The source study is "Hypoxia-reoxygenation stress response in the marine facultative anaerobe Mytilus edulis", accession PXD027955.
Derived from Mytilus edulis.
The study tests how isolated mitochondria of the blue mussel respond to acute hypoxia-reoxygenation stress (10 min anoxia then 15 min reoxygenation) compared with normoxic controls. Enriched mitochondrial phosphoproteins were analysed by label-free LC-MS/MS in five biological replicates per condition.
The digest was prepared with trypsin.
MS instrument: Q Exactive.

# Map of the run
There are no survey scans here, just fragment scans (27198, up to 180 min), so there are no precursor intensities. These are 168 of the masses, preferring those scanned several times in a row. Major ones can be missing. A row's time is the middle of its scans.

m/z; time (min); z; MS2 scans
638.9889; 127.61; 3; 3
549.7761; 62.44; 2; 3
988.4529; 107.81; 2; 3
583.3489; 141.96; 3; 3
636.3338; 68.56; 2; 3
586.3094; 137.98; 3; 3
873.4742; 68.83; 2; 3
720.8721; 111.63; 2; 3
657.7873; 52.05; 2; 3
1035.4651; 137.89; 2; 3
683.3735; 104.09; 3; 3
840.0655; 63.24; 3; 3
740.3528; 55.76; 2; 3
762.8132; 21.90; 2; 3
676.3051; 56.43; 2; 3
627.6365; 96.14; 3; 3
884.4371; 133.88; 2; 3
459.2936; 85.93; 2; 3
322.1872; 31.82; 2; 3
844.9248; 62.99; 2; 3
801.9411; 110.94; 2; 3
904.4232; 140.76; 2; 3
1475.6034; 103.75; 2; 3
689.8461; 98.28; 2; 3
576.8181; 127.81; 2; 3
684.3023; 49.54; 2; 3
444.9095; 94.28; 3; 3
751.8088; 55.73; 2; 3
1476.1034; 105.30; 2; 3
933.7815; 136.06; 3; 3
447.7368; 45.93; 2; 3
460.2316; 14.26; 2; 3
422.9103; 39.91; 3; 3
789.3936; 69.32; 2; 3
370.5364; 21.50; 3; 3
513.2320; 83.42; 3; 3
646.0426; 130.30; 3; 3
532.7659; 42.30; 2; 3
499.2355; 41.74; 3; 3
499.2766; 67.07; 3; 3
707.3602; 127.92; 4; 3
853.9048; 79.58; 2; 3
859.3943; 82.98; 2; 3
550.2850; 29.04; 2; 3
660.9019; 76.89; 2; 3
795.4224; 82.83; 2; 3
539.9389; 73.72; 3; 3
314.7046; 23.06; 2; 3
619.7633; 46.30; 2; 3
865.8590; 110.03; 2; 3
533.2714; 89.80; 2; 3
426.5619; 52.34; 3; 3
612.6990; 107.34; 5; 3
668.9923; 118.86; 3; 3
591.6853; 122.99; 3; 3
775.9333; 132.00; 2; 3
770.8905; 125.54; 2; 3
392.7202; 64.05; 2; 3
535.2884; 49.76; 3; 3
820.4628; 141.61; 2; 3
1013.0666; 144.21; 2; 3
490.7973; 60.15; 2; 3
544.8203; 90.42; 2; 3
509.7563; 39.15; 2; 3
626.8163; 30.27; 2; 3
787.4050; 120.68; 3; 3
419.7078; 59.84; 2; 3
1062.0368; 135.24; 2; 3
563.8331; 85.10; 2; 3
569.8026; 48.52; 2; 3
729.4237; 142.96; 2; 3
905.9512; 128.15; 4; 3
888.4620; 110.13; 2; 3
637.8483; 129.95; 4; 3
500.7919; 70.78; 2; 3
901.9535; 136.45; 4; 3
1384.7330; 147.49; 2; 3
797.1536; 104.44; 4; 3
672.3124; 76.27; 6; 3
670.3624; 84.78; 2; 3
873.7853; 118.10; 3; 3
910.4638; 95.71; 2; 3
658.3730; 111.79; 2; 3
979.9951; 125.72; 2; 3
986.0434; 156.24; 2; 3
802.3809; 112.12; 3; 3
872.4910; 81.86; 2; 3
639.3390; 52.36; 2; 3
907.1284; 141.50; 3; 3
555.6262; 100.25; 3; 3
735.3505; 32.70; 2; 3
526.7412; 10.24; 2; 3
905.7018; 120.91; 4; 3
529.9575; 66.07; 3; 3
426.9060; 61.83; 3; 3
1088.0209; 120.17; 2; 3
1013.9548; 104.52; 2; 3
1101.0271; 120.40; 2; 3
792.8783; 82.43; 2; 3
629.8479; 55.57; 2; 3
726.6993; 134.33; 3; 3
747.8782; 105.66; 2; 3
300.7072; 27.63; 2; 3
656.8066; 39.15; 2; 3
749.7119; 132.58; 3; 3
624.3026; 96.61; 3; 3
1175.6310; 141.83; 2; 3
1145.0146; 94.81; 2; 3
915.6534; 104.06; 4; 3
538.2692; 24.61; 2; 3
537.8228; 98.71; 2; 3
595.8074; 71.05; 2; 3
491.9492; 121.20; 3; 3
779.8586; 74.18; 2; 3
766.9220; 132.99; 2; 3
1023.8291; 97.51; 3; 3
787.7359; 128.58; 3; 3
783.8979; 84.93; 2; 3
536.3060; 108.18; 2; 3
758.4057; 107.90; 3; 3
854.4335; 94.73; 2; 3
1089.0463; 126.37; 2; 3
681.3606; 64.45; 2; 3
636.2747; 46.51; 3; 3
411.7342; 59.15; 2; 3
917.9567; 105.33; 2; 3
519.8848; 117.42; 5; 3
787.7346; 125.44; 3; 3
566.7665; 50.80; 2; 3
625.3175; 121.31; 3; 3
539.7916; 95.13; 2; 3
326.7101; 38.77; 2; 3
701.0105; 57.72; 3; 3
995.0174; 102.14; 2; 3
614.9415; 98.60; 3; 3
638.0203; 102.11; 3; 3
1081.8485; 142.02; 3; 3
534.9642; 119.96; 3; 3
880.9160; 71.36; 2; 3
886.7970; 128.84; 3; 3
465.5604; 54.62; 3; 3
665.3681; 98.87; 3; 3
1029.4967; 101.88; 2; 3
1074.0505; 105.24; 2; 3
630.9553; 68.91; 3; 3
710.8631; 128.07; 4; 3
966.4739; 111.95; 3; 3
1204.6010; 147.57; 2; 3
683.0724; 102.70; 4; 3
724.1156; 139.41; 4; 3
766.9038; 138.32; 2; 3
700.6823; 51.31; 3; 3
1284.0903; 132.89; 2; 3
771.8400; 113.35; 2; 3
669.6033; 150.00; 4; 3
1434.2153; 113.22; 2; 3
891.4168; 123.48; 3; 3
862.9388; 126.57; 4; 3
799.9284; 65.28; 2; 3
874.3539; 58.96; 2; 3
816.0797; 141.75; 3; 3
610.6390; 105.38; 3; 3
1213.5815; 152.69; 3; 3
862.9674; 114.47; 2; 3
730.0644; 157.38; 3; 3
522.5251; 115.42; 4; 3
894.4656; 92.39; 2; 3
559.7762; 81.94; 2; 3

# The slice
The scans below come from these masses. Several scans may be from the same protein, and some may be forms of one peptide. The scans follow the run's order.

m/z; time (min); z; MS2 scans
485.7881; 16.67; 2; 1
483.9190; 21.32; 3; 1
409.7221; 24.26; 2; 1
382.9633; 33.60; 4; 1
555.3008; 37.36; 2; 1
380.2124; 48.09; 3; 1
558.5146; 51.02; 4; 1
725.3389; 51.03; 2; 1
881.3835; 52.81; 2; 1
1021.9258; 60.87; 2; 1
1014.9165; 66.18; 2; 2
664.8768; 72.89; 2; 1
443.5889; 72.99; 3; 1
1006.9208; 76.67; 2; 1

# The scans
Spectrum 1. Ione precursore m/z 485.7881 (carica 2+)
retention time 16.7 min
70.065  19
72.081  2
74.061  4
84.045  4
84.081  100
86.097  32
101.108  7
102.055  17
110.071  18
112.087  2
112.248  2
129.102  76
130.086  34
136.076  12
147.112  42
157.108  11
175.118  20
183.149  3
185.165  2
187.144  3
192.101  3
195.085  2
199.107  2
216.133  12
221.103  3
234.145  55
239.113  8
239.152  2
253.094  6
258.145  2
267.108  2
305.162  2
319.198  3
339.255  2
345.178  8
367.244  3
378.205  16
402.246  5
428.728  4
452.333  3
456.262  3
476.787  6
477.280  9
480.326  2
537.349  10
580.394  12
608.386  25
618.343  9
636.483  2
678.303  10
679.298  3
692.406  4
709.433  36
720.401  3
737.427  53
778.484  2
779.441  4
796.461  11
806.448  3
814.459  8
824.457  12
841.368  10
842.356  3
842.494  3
Peak annotations:
mz,ion
147.112,y1
234.145,y2
814.459,y8
367.244,b3
480.326,b4
537.349,b5
608.386,b6
737.427,b7
824.457,b8
129.102,y1-18
130.086,y1-17
216.133,y2-18
345.178,y3-18
796.461,y8-18
720.401,b7-17
806.448,b8-18
452.333,a4
580.394,a6
709.433,a7
70.065,immonium P
84.045,immonium E-18
84.081,immonium K-17
86.097,immonium L/I
101.108,immonium K
102.055,immonium E
112.087,immonium R-17
Hits:
1) RPIIGAESK, firm, 99%
Source protein: Fibronectin type-III domain-containing protein (MEDL_14975, A0A8S3R119)

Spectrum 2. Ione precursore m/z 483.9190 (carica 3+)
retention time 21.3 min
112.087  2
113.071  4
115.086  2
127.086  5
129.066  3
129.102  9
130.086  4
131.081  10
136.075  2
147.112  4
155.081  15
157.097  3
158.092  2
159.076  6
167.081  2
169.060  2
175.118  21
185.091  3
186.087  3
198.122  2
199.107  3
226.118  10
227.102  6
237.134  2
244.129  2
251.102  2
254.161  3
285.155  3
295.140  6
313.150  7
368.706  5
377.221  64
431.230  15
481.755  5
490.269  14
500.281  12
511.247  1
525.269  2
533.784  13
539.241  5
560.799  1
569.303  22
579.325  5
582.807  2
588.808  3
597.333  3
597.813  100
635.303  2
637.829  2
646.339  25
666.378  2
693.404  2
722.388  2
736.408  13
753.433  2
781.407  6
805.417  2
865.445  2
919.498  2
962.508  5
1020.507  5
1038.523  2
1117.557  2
Peak annotations:
mz,ion
175.118,y1
500.281,y4
753.433,y6
377.221,y6^2+
490.269,y8^2+
533.784,y9^2+
569.303,y10^2+
597.813,y11^2+
646.339,y12^2+
431.230,y12^3+
159.076,b2
313.150,b4
158.092,y1-17
736.408,y6-17
368.706,y6-17^2+
865.445,y7-17
962.508,y8-17
481.755,y8-17^2+
525.269,y9-17^2+
588.808,y11-18^2+
637.829,y12-17^2+
295.140,b4-18
131.081,a2
285.155,a4
127.086,int PG-28
129.066,int GA
155.081,int PG
157.097,int SP-28
167.081,int SP-18
185.091,int SP
199.107,int PE-28
226.118,int PGA
227.102,int PE
254.161,int PR
539.241,int PGASPE
579.325,int PRPVE
112.087,immonium R-17
Hits:
1) ASPGASPEPRPVER, firm, 99%
Source protein: LLGL (MEDL_1869, A0A8S3PRL2)

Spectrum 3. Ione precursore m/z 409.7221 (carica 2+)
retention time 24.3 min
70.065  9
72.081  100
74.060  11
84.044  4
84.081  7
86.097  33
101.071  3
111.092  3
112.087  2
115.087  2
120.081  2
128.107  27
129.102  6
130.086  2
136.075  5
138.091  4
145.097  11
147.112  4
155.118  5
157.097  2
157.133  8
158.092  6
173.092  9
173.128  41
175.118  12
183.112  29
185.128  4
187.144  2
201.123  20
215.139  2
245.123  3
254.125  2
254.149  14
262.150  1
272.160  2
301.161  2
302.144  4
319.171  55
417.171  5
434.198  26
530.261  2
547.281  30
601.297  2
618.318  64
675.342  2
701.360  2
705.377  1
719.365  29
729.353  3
Peak annotations:
mz,ion
175.118,y1
262.150,y2
319.171,y3
434.198,y4
547.281,y5
618.318,y6
719.365,y7
201.123,b2
272.160,b3
158.092,y1-17
245.123,y2-17
301.161,y3-18
302.144,y3-17
417.171,y4-17
601.297,y6-17
701.360,y7-18
183.112,b2-18
254.149,b3-18
173.128,a2
145.097,int TA-28
157.133,int AL-28
173.092,int TA
185.128,int AL
72.081,immonium V
74.060,immonium T
86.097,immonium L/I
112.087,immonium R-17
Hits:
1) VTALDGSR, firm, 99%
Source protein: LLGL (MEDL_1869, A0A8S3PRL2)

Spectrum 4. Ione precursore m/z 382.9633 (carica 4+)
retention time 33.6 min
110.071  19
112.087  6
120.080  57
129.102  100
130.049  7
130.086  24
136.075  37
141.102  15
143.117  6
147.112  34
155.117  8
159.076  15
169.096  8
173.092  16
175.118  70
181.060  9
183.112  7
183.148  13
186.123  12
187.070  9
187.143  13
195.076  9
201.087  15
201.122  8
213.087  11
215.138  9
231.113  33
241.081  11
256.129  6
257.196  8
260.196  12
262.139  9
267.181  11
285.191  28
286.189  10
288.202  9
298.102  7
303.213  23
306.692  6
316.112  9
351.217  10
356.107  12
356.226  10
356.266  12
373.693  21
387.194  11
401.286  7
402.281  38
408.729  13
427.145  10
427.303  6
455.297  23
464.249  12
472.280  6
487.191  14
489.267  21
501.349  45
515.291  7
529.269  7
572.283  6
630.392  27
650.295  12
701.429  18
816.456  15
Peak annotations:
mz,ion
175.118,y1
303.213,y2
402.281,y3
501.349,y4
630.392,y5
701.429,y6
351.217,y6^2+
816.456,y7
408.729,y7^2+
186.123,b2
285.191,b3
455.297,b5
286.189,y2-17
306.692,y5-18^2+
464.249,y8-18^2+
169.096,b2-17
267.181,b3-18
257.196,a3
427.303,a5
298.102,int EDA-18
316.112,int EDA
112.087,immonium R-17
Hits:
1) KGVVAEEDAEVVKR, firm, 99%
Source protein: FAAH2 (MEDL_12711, A0A8S3QMI2)

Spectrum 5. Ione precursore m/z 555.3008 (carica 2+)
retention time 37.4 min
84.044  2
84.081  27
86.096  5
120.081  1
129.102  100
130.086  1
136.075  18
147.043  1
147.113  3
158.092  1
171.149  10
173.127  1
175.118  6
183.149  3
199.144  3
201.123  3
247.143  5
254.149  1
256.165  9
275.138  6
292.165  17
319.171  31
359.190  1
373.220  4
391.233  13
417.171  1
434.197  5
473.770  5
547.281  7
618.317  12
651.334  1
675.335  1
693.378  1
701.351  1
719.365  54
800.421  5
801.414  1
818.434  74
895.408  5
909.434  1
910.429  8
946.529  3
Against scan 3, the neutral mass is about 291.16 Da heavier. Shared peaks include scan 3's y1, y3, y4, y5, y6 and y7.
Peak annotations:
mz,ion
175.118,y1
319.171,y3
434.197,y4
547.281,y5
618.317,y6
719.365,y7
818.434,y8
946.529,y9
473.770,y9^2+
292.165,b2
391.233,b3
158.092,y1-17
417.171,y4-17
701.351,y7-18
800.421,y8-18
801.414,y8-17
275.138,b2-17
373.220,b3-18
173.127,int VT-28
201.123,int VT
84.081,immonium K-17
86.096,immonium L/I
136.075,immonium Y
Hits:
1) YKVTALDGSR, firm, 99%
Source protein: LLGL (MEDL_1869, A0A8S3PRL2)

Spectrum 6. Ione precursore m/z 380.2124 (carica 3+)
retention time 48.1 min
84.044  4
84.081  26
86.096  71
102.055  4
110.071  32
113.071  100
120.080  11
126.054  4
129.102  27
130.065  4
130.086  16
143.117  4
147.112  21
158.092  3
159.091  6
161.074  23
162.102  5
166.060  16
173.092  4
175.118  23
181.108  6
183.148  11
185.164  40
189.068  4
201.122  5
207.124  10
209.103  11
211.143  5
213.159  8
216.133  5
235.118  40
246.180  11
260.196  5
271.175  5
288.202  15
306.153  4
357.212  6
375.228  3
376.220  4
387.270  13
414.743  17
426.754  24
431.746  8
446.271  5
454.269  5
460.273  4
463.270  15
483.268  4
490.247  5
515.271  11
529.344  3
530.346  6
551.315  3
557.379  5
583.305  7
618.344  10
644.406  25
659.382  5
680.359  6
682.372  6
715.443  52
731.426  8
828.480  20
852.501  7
Peak annotations:
mz,ion
175.118,y1
288.202,y2
387.270,y3
557.379,y5
644.406,y6
715.443,y7
852.501,y8
426.754,y8^2+
189.068,b2
158.092,y1-17
271.175,y2-17
161.074,a2
306.153,int PHA
357.212,int SGLV
86.096,immonium L/I
110.071,immonium H
Hits:
1) GMPHASGLVIR isolated at M+1, firm, 99%
Source protein: FAAH2 (MEDL_12711, A0A8S3QMI2)

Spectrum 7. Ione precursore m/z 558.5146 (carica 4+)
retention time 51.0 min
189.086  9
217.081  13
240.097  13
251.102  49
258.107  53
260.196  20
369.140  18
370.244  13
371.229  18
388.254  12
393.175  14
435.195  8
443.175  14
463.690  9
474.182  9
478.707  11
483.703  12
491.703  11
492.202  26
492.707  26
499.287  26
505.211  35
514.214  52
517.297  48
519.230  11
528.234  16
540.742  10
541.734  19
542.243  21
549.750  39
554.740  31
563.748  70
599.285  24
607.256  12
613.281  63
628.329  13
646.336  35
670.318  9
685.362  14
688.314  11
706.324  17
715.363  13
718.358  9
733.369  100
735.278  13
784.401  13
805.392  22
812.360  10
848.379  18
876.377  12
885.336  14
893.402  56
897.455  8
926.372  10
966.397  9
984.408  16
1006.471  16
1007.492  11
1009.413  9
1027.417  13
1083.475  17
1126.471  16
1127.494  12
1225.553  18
Peak annotations:
mz,ion
260.196,y2
388.254,y3
517.297,y4
646.336,y5
733.369,y6
893.402,y7
258.107,b3
926.372,b9
463.690,b9^2+
1027.417,b10
514.214,b10^2+
563.748,b11^2+
1225.553,b12
613.281,b12^2+
370.244,y3-18
371.229,y3-17
499.287,y4-18
628.329,y5-18
715.363,y6-18
876.377,y7-17
240.097,b3-18
1009.413,b10-18
505.211,b10-18^2+
554.740,b11-18^2+
189.086,int SE-28
217.081,int SE
251.102,int YS
474.182,int SEEQ
Hits:
1) AADYSGSHHTVVIC[Carbamidomethyl]SEEQLK, firm, 99%
Source protein: LLGL (MEDL_1869, A0A8S3PRL2)

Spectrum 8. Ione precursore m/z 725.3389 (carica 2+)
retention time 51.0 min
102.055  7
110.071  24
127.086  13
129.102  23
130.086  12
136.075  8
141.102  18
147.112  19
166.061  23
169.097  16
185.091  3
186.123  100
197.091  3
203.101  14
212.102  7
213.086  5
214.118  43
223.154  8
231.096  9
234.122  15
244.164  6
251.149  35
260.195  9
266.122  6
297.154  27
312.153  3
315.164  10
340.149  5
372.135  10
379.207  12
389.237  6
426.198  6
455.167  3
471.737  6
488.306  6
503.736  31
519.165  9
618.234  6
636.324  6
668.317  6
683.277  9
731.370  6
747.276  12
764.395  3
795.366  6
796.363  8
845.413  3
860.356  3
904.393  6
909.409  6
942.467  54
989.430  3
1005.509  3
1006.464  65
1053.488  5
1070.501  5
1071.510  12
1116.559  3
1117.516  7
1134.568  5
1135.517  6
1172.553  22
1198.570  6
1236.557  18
Peak annotations:
mz,ion
147.112,y1
260.195,y2
389.237,y3
488.306,y4
795.366,y6
909.409,y7
1006.464,y8
503.736,y8^2+
1135.517,y9
1236.557,y10
668.317,y11^2+
214.118,b2
315.164,b3
129.102,y1-18
130.086,y1-17
731.370,y6-64
845.413,y7-64
942.467,y8-64
989.430,y8-17
471.737,y8-64^2+
1071.510,y9-64
1172.553,y10-64
197.091,b2-17
297.154,b3-18
426.198,b4-18
186.123,a2
203.101,int TE-28
212.102,int PN
213.086,int TE-18
231.096,int TE
372.135,int PNC[Carbamidomethyl]
519.165,int PNC[Carbamidomethyl]M[Oxidation]
618.234,int PNC[Carbamidomethyl]M[Oxidation]V
747.276,int PNC[Carbamidomethyl]M[Oxidation]VE
102.055,immonium E
Hits:
1) NVTEPNC[Carbamidomethyl]M[Oxidation]VELK, firm, 99%
Source protein: LLGL (MEDL_1869, A0A8S3PRL2)

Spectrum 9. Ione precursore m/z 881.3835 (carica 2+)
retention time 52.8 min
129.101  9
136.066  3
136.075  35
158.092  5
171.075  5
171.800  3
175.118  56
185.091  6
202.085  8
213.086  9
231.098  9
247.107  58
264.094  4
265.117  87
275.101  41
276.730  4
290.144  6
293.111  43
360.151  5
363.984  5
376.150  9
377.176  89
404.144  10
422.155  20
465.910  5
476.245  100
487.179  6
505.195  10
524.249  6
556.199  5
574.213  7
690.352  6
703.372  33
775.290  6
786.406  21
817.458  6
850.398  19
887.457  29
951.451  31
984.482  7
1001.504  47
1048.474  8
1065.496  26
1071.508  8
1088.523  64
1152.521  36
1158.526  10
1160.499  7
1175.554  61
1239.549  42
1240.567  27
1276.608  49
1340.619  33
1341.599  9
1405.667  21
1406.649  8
Peak annotations:
mz,ion
175.118,y1
290.144,y2
377.176,y3
476.245,y4
703.372,y6
850.398,y7
951.451,y8
1065.496,y9
1152.521,y10
1239.549,y11
1340.619,y12
293.111,b2
422.155,b3
158.092,y1-17
360.151,y3-17
786.406,y7-64
887.457,y8-64
1001.504,y9-64
1048.474,y9-17
524.249,y9-18^2+
1088.523,y10-64
1175.554,y11-64
1276.608,y12-64
275.101,b2-18
404.144,b3-18
505.195,b4-18
265.117,a2
213.086,int ET-18
231.098,int ET
136.075,immonium Y
Hits:
1) EYETSSNTM[Oxidation]NIVSDR, firm, 99%
Source protein: LLGL (MEDL_1869, A0A8S3PRL2)

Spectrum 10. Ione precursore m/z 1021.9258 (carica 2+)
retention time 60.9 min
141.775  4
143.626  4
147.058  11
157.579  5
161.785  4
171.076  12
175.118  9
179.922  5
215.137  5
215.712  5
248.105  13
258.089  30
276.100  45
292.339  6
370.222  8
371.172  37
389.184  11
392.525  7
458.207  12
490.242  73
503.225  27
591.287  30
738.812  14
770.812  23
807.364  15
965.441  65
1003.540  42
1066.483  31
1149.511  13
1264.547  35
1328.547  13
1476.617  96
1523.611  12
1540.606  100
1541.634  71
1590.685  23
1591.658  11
Peak annotations:
mz,ion
175.118,y1
490.242,y4
591.287,y5
807.364,y7
965.441,y9
1066.483,y10
1328.547,y12
1540.606,y14
770.812,y14^2+
276.100,b2
389.184,b3
503.225,b4
1149.511,y11-64
1264.547,y12-64
1476.617,y14-64
1523.611,y14-17
738.812,y14-64^2+
258.089,b2-18
371.172,b3-18
147.058,a1
248.105,a2
215.137,int TL
Hits:
1) C[Propionamide]TLNPDDM[Oxidation]TGTSETPMSR, fair, 75%
Source protein: LLGL (MEDL_1869, A0A8S3PRL2), if the peptide is right

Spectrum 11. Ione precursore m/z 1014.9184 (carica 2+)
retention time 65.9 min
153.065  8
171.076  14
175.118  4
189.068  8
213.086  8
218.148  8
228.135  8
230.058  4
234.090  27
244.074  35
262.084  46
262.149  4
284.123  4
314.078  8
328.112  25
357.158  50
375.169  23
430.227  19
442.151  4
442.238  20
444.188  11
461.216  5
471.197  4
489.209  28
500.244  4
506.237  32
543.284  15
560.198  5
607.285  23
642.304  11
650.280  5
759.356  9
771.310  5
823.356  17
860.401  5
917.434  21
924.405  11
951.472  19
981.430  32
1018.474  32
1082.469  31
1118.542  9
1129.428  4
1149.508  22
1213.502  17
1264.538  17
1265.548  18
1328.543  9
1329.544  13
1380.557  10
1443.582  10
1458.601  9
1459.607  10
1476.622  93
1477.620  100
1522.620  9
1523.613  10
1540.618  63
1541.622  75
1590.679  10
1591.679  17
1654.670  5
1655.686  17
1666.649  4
Peak annotations:
mz,ion
175.118,y1
262.149,y2
506.237,y4
607.285,y5
823.356,y7
924.405,y8
981.430,y9
1082.469,y10
1213.502,y11
1328.543,y12
1443.582,y13
1540.618,y14
1654.670,y15
262.084,b2
375.169,b3
489.209,b4
1523.613,b14
442.238,y4-64
543.284,y5-64
759.356,y7-64
917.434,y9-64
1018.474,y10-64
1149.508,y11-64
1264.538,y12-64
1476.622,y14-64
1522.620,y14-18
244.074,b2-18
357.158,b3-18
471.197,b4-18
234.090,a2
461.216,a4
213.086,int PD
228.135,int LN
328.112,int PDD
560.198,int PDDMT
1265.548,y12-64 iso1
1329.544,y12 iso1
1477.620,y14-64 iso1
1541.622,y14 iso1
Hits:
1) C[Carbamidomethyl]TLNPDDMTGTSETPM[Oxidation]SR, firm, 99%
Source protein: LLGL (MEDL_1869, A0A8S3PRL2)

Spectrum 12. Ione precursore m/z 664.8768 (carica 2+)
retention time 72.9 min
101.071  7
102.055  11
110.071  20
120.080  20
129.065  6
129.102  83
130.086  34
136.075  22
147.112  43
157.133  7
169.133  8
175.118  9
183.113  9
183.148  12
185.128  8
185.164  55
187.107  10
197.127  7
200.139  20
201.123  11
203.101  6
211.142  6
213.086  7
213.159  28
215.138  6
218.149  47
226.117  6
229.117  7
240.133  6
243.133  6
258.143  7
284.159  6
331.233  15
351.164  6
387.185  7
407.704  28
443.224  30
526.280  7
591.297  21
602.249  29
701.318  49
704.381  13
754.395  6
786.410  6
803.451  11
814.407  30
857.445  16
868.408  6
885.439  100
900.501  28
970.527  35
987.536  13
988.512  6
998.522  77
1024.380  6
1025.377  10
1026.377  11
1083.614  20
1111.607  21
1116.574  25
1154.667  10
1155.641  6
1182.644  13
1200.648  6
Peak annotations:
mz,ion
147.112,y1
218.149,y2
331.233,y3
602.249,b5
701.318,b6
351.164,b6^2+
814.407,b7
407.704,b7^2+
885.439,b8
443.224,b8^2+
998.522,b9
1111.607,b10
1182.644,b11
129.102,y1-18
130.086,y1-17
200.139,y2-18
201.123,y2-17
868.408,b8-17
786.410,a7
857.445,a8
970.527,a9
1083.614,a10
157.133,int IA-28
185.128,int IA
185.164,int VI-28
213.159,int VI
102.055,immonium E
Hits:
1) RNESDVIAIIAK, firm, 99%
Source protein: LLGL (MEDL_1869, A0A8S3PRL2)

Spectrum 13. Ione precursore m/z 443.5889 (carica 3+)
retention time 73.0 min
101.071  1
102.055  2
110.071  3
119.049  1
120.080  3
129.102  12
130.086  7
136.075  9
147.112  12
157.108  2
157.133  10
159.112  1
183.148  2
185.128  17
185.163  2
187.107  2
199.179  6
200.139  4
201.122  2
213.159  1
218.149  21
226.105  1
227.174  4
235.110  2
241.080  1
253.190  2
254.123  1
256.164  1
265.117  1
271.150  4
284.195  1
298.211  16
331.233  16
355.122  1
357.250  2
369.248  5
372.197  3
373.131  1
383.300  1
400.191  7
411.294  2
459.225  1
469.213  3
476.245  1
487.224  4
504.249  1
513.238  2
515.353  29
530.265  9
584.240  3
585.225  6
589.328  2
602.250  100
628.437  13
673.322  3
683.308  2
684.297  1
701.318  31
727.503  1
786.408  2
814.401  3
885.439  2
The same neutral mass as scan 12, at another charge and at about the same time. The peaks in common include scan 12's b5, b6, b7, b8, y1, y2 and y3.
Peak annotations:
mz,ion
147.112,y1
218.149,y2
331.233,y3
515.353,y5
628.437,y6
727.503,y7
271.150,b2
400.191,b3
487.224,b4
602.250,b5
701.318,b6
814.401,b7
885.439,b8
129.102,y1-18
130.086,y1-17
200.139,y2-18
201.122,y2-17
254.123,b2-17
469.213,b4-18
235.110,b4-18^2+
584.240,b5-18
585.225,b5-17
683.308,b6-18
684.297,b6-17
372.197,a3
459.225,a4
673.322,a6
786.408,a7
157.133,int IA-28
185.128,int IA
185.163,int VI-28
199.179,int II-28
213.159,int VI
227.174,int II
284.195,int VIA
298.211,int IAI
369.248,int AIIA
411.294,int IAII
102.055,immonium E
Hits:
1) RNESDVIAIIAK, firm, 99%
Source protein: LLGL (MEDL_1869, A0A8S3PRL2)

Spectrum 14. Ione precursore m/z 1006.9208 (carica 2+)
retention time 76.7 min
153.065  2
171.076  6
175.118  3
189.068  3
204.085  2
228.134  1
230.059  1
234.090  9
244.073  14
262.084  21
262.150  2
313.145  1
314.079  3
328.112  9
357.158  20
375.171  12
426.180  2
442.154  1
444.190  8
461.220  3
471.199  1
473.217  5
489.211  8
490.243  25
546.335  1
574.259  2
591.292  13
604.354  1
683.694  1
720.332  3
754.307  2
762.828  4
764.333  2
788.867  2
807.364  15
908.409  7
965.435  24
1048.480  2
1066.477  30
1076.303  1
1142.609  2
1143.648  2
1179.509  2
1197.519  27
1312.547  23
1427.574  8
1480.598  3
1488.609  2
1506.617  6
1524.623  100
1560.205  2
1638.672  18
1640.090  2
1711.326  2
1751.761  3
Compared with scan 11, the neutral mass is about 16.00 Da lighter. Recurring here: that scan's b2, b3, b4, y1 and y2. Moved by the same mass: scan 11's y4 to 490.243, y5 to 591.292, y7 to 807.364, y8 to 908.409, y9 to 965.435.
Peak annotations:
mz,ion
175.118,y1
262.150,y2
490.243,y4
591.292,y5
720.332,y6
807.364,y7
908.409,y8
965.435,y9
1066.477,y10
1197.519,y11
1312.547,y12
1427.574,y13
1524.623,y14
1638.672,y15
1751.761,y16
262.084,b2
375.171,b3
489.211,b4
473.217,y4-17
574.259,y5-17
1048.480,y10-18
1179.509,y11-18
1506.617,y14-18
754.307,y14-17^2+
244.073,b2-18
357.158,b3-18
471.199,b4-18
234.090,a2
461.220,a4
228.134,int LN
328.112,int PDD
442.154,int NPDD
Hits:
1) C[Carbamidomethyl]TLNPDDMTGTSETPMSR, firm, 99%
Source protein: LLGL (MEDL_1869, A0A8S3PRL2)

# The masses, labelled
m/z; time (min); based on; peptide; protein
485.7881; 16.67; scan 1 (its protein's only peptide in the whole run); RPIIGAESK; Fibronectin type-III domain-containing protein (A0A8S3R119) (rests on one peptide)
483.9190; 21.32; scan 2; ASPGASPEPRPVER; LLGL (A0A8S3PRL2)
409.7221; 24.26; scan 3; VTALDGSR; LLGL (A0A8S3PRL2)
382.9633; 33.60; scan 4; KGVVAEEDAEVVKR; FAAH2 (A0A8S3QMI2)
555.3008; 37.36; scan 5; YKVTALDGSR; LLGL (A0A8S3PRL2)
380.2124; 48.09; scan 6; GMPHASGLVIR isolated at M+1; FAAH2 (A0A8S3QMI2)
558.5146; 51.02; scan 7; AADYSGSHHTVVIC[Carbamidomethyl]SEEQLK; LLGL (A0A8S3PRL2)
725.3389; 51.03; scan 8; NVTEPNC[Carbamidomethyl]M[Oxidation]VELK; LLGL (A0A8S3PRL2)
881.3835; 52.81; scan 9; EYETSSNTM[Oxidation]NIVSDR; LLGL (A0A8S3PRL2)
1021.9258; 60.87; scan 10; C[Propionamide]TLNPDDM[Oxidation]TGTSETPMSR (uncertain); LLGL (A0A8S3PRL2), if the peptide is right
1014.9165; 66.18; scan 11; C[Carbamidomethyl]TLNPDDMTGTSETPM[Oxidation]SR; LLGL (A0A8S3PRL2)
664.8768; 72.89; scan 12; RNESDVIAIIAK; LLGL (A0A8S3PRL2)
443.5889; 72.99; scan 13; RNESDVIAIIAK; LLGL (A0A8S3PRL2)
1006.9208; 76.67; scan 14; C[Carbamidomethyl]TLNPDDMTGTSETPMSR; LLGL (A0A8S3PRL2)

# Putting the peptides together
- Scans 2, 3, 5, 7, 8, 9, 11, 12, 13 and 14: 8 peptides of LLGL (MEDL_1869, A0A8S3PRL2). These scans cover residues 744-758, 831-848, 900-913, 969-980, 1016-1035, 1048-1057 and 1142-1153 of its 1328 residues. Scan 10 may belong here too.
- Scans 4 and 6: 2 peptides of FAAH2 (MEDL_12711, A0A8S3QMI2). These scans cover residues 116-140 of its 505 residues.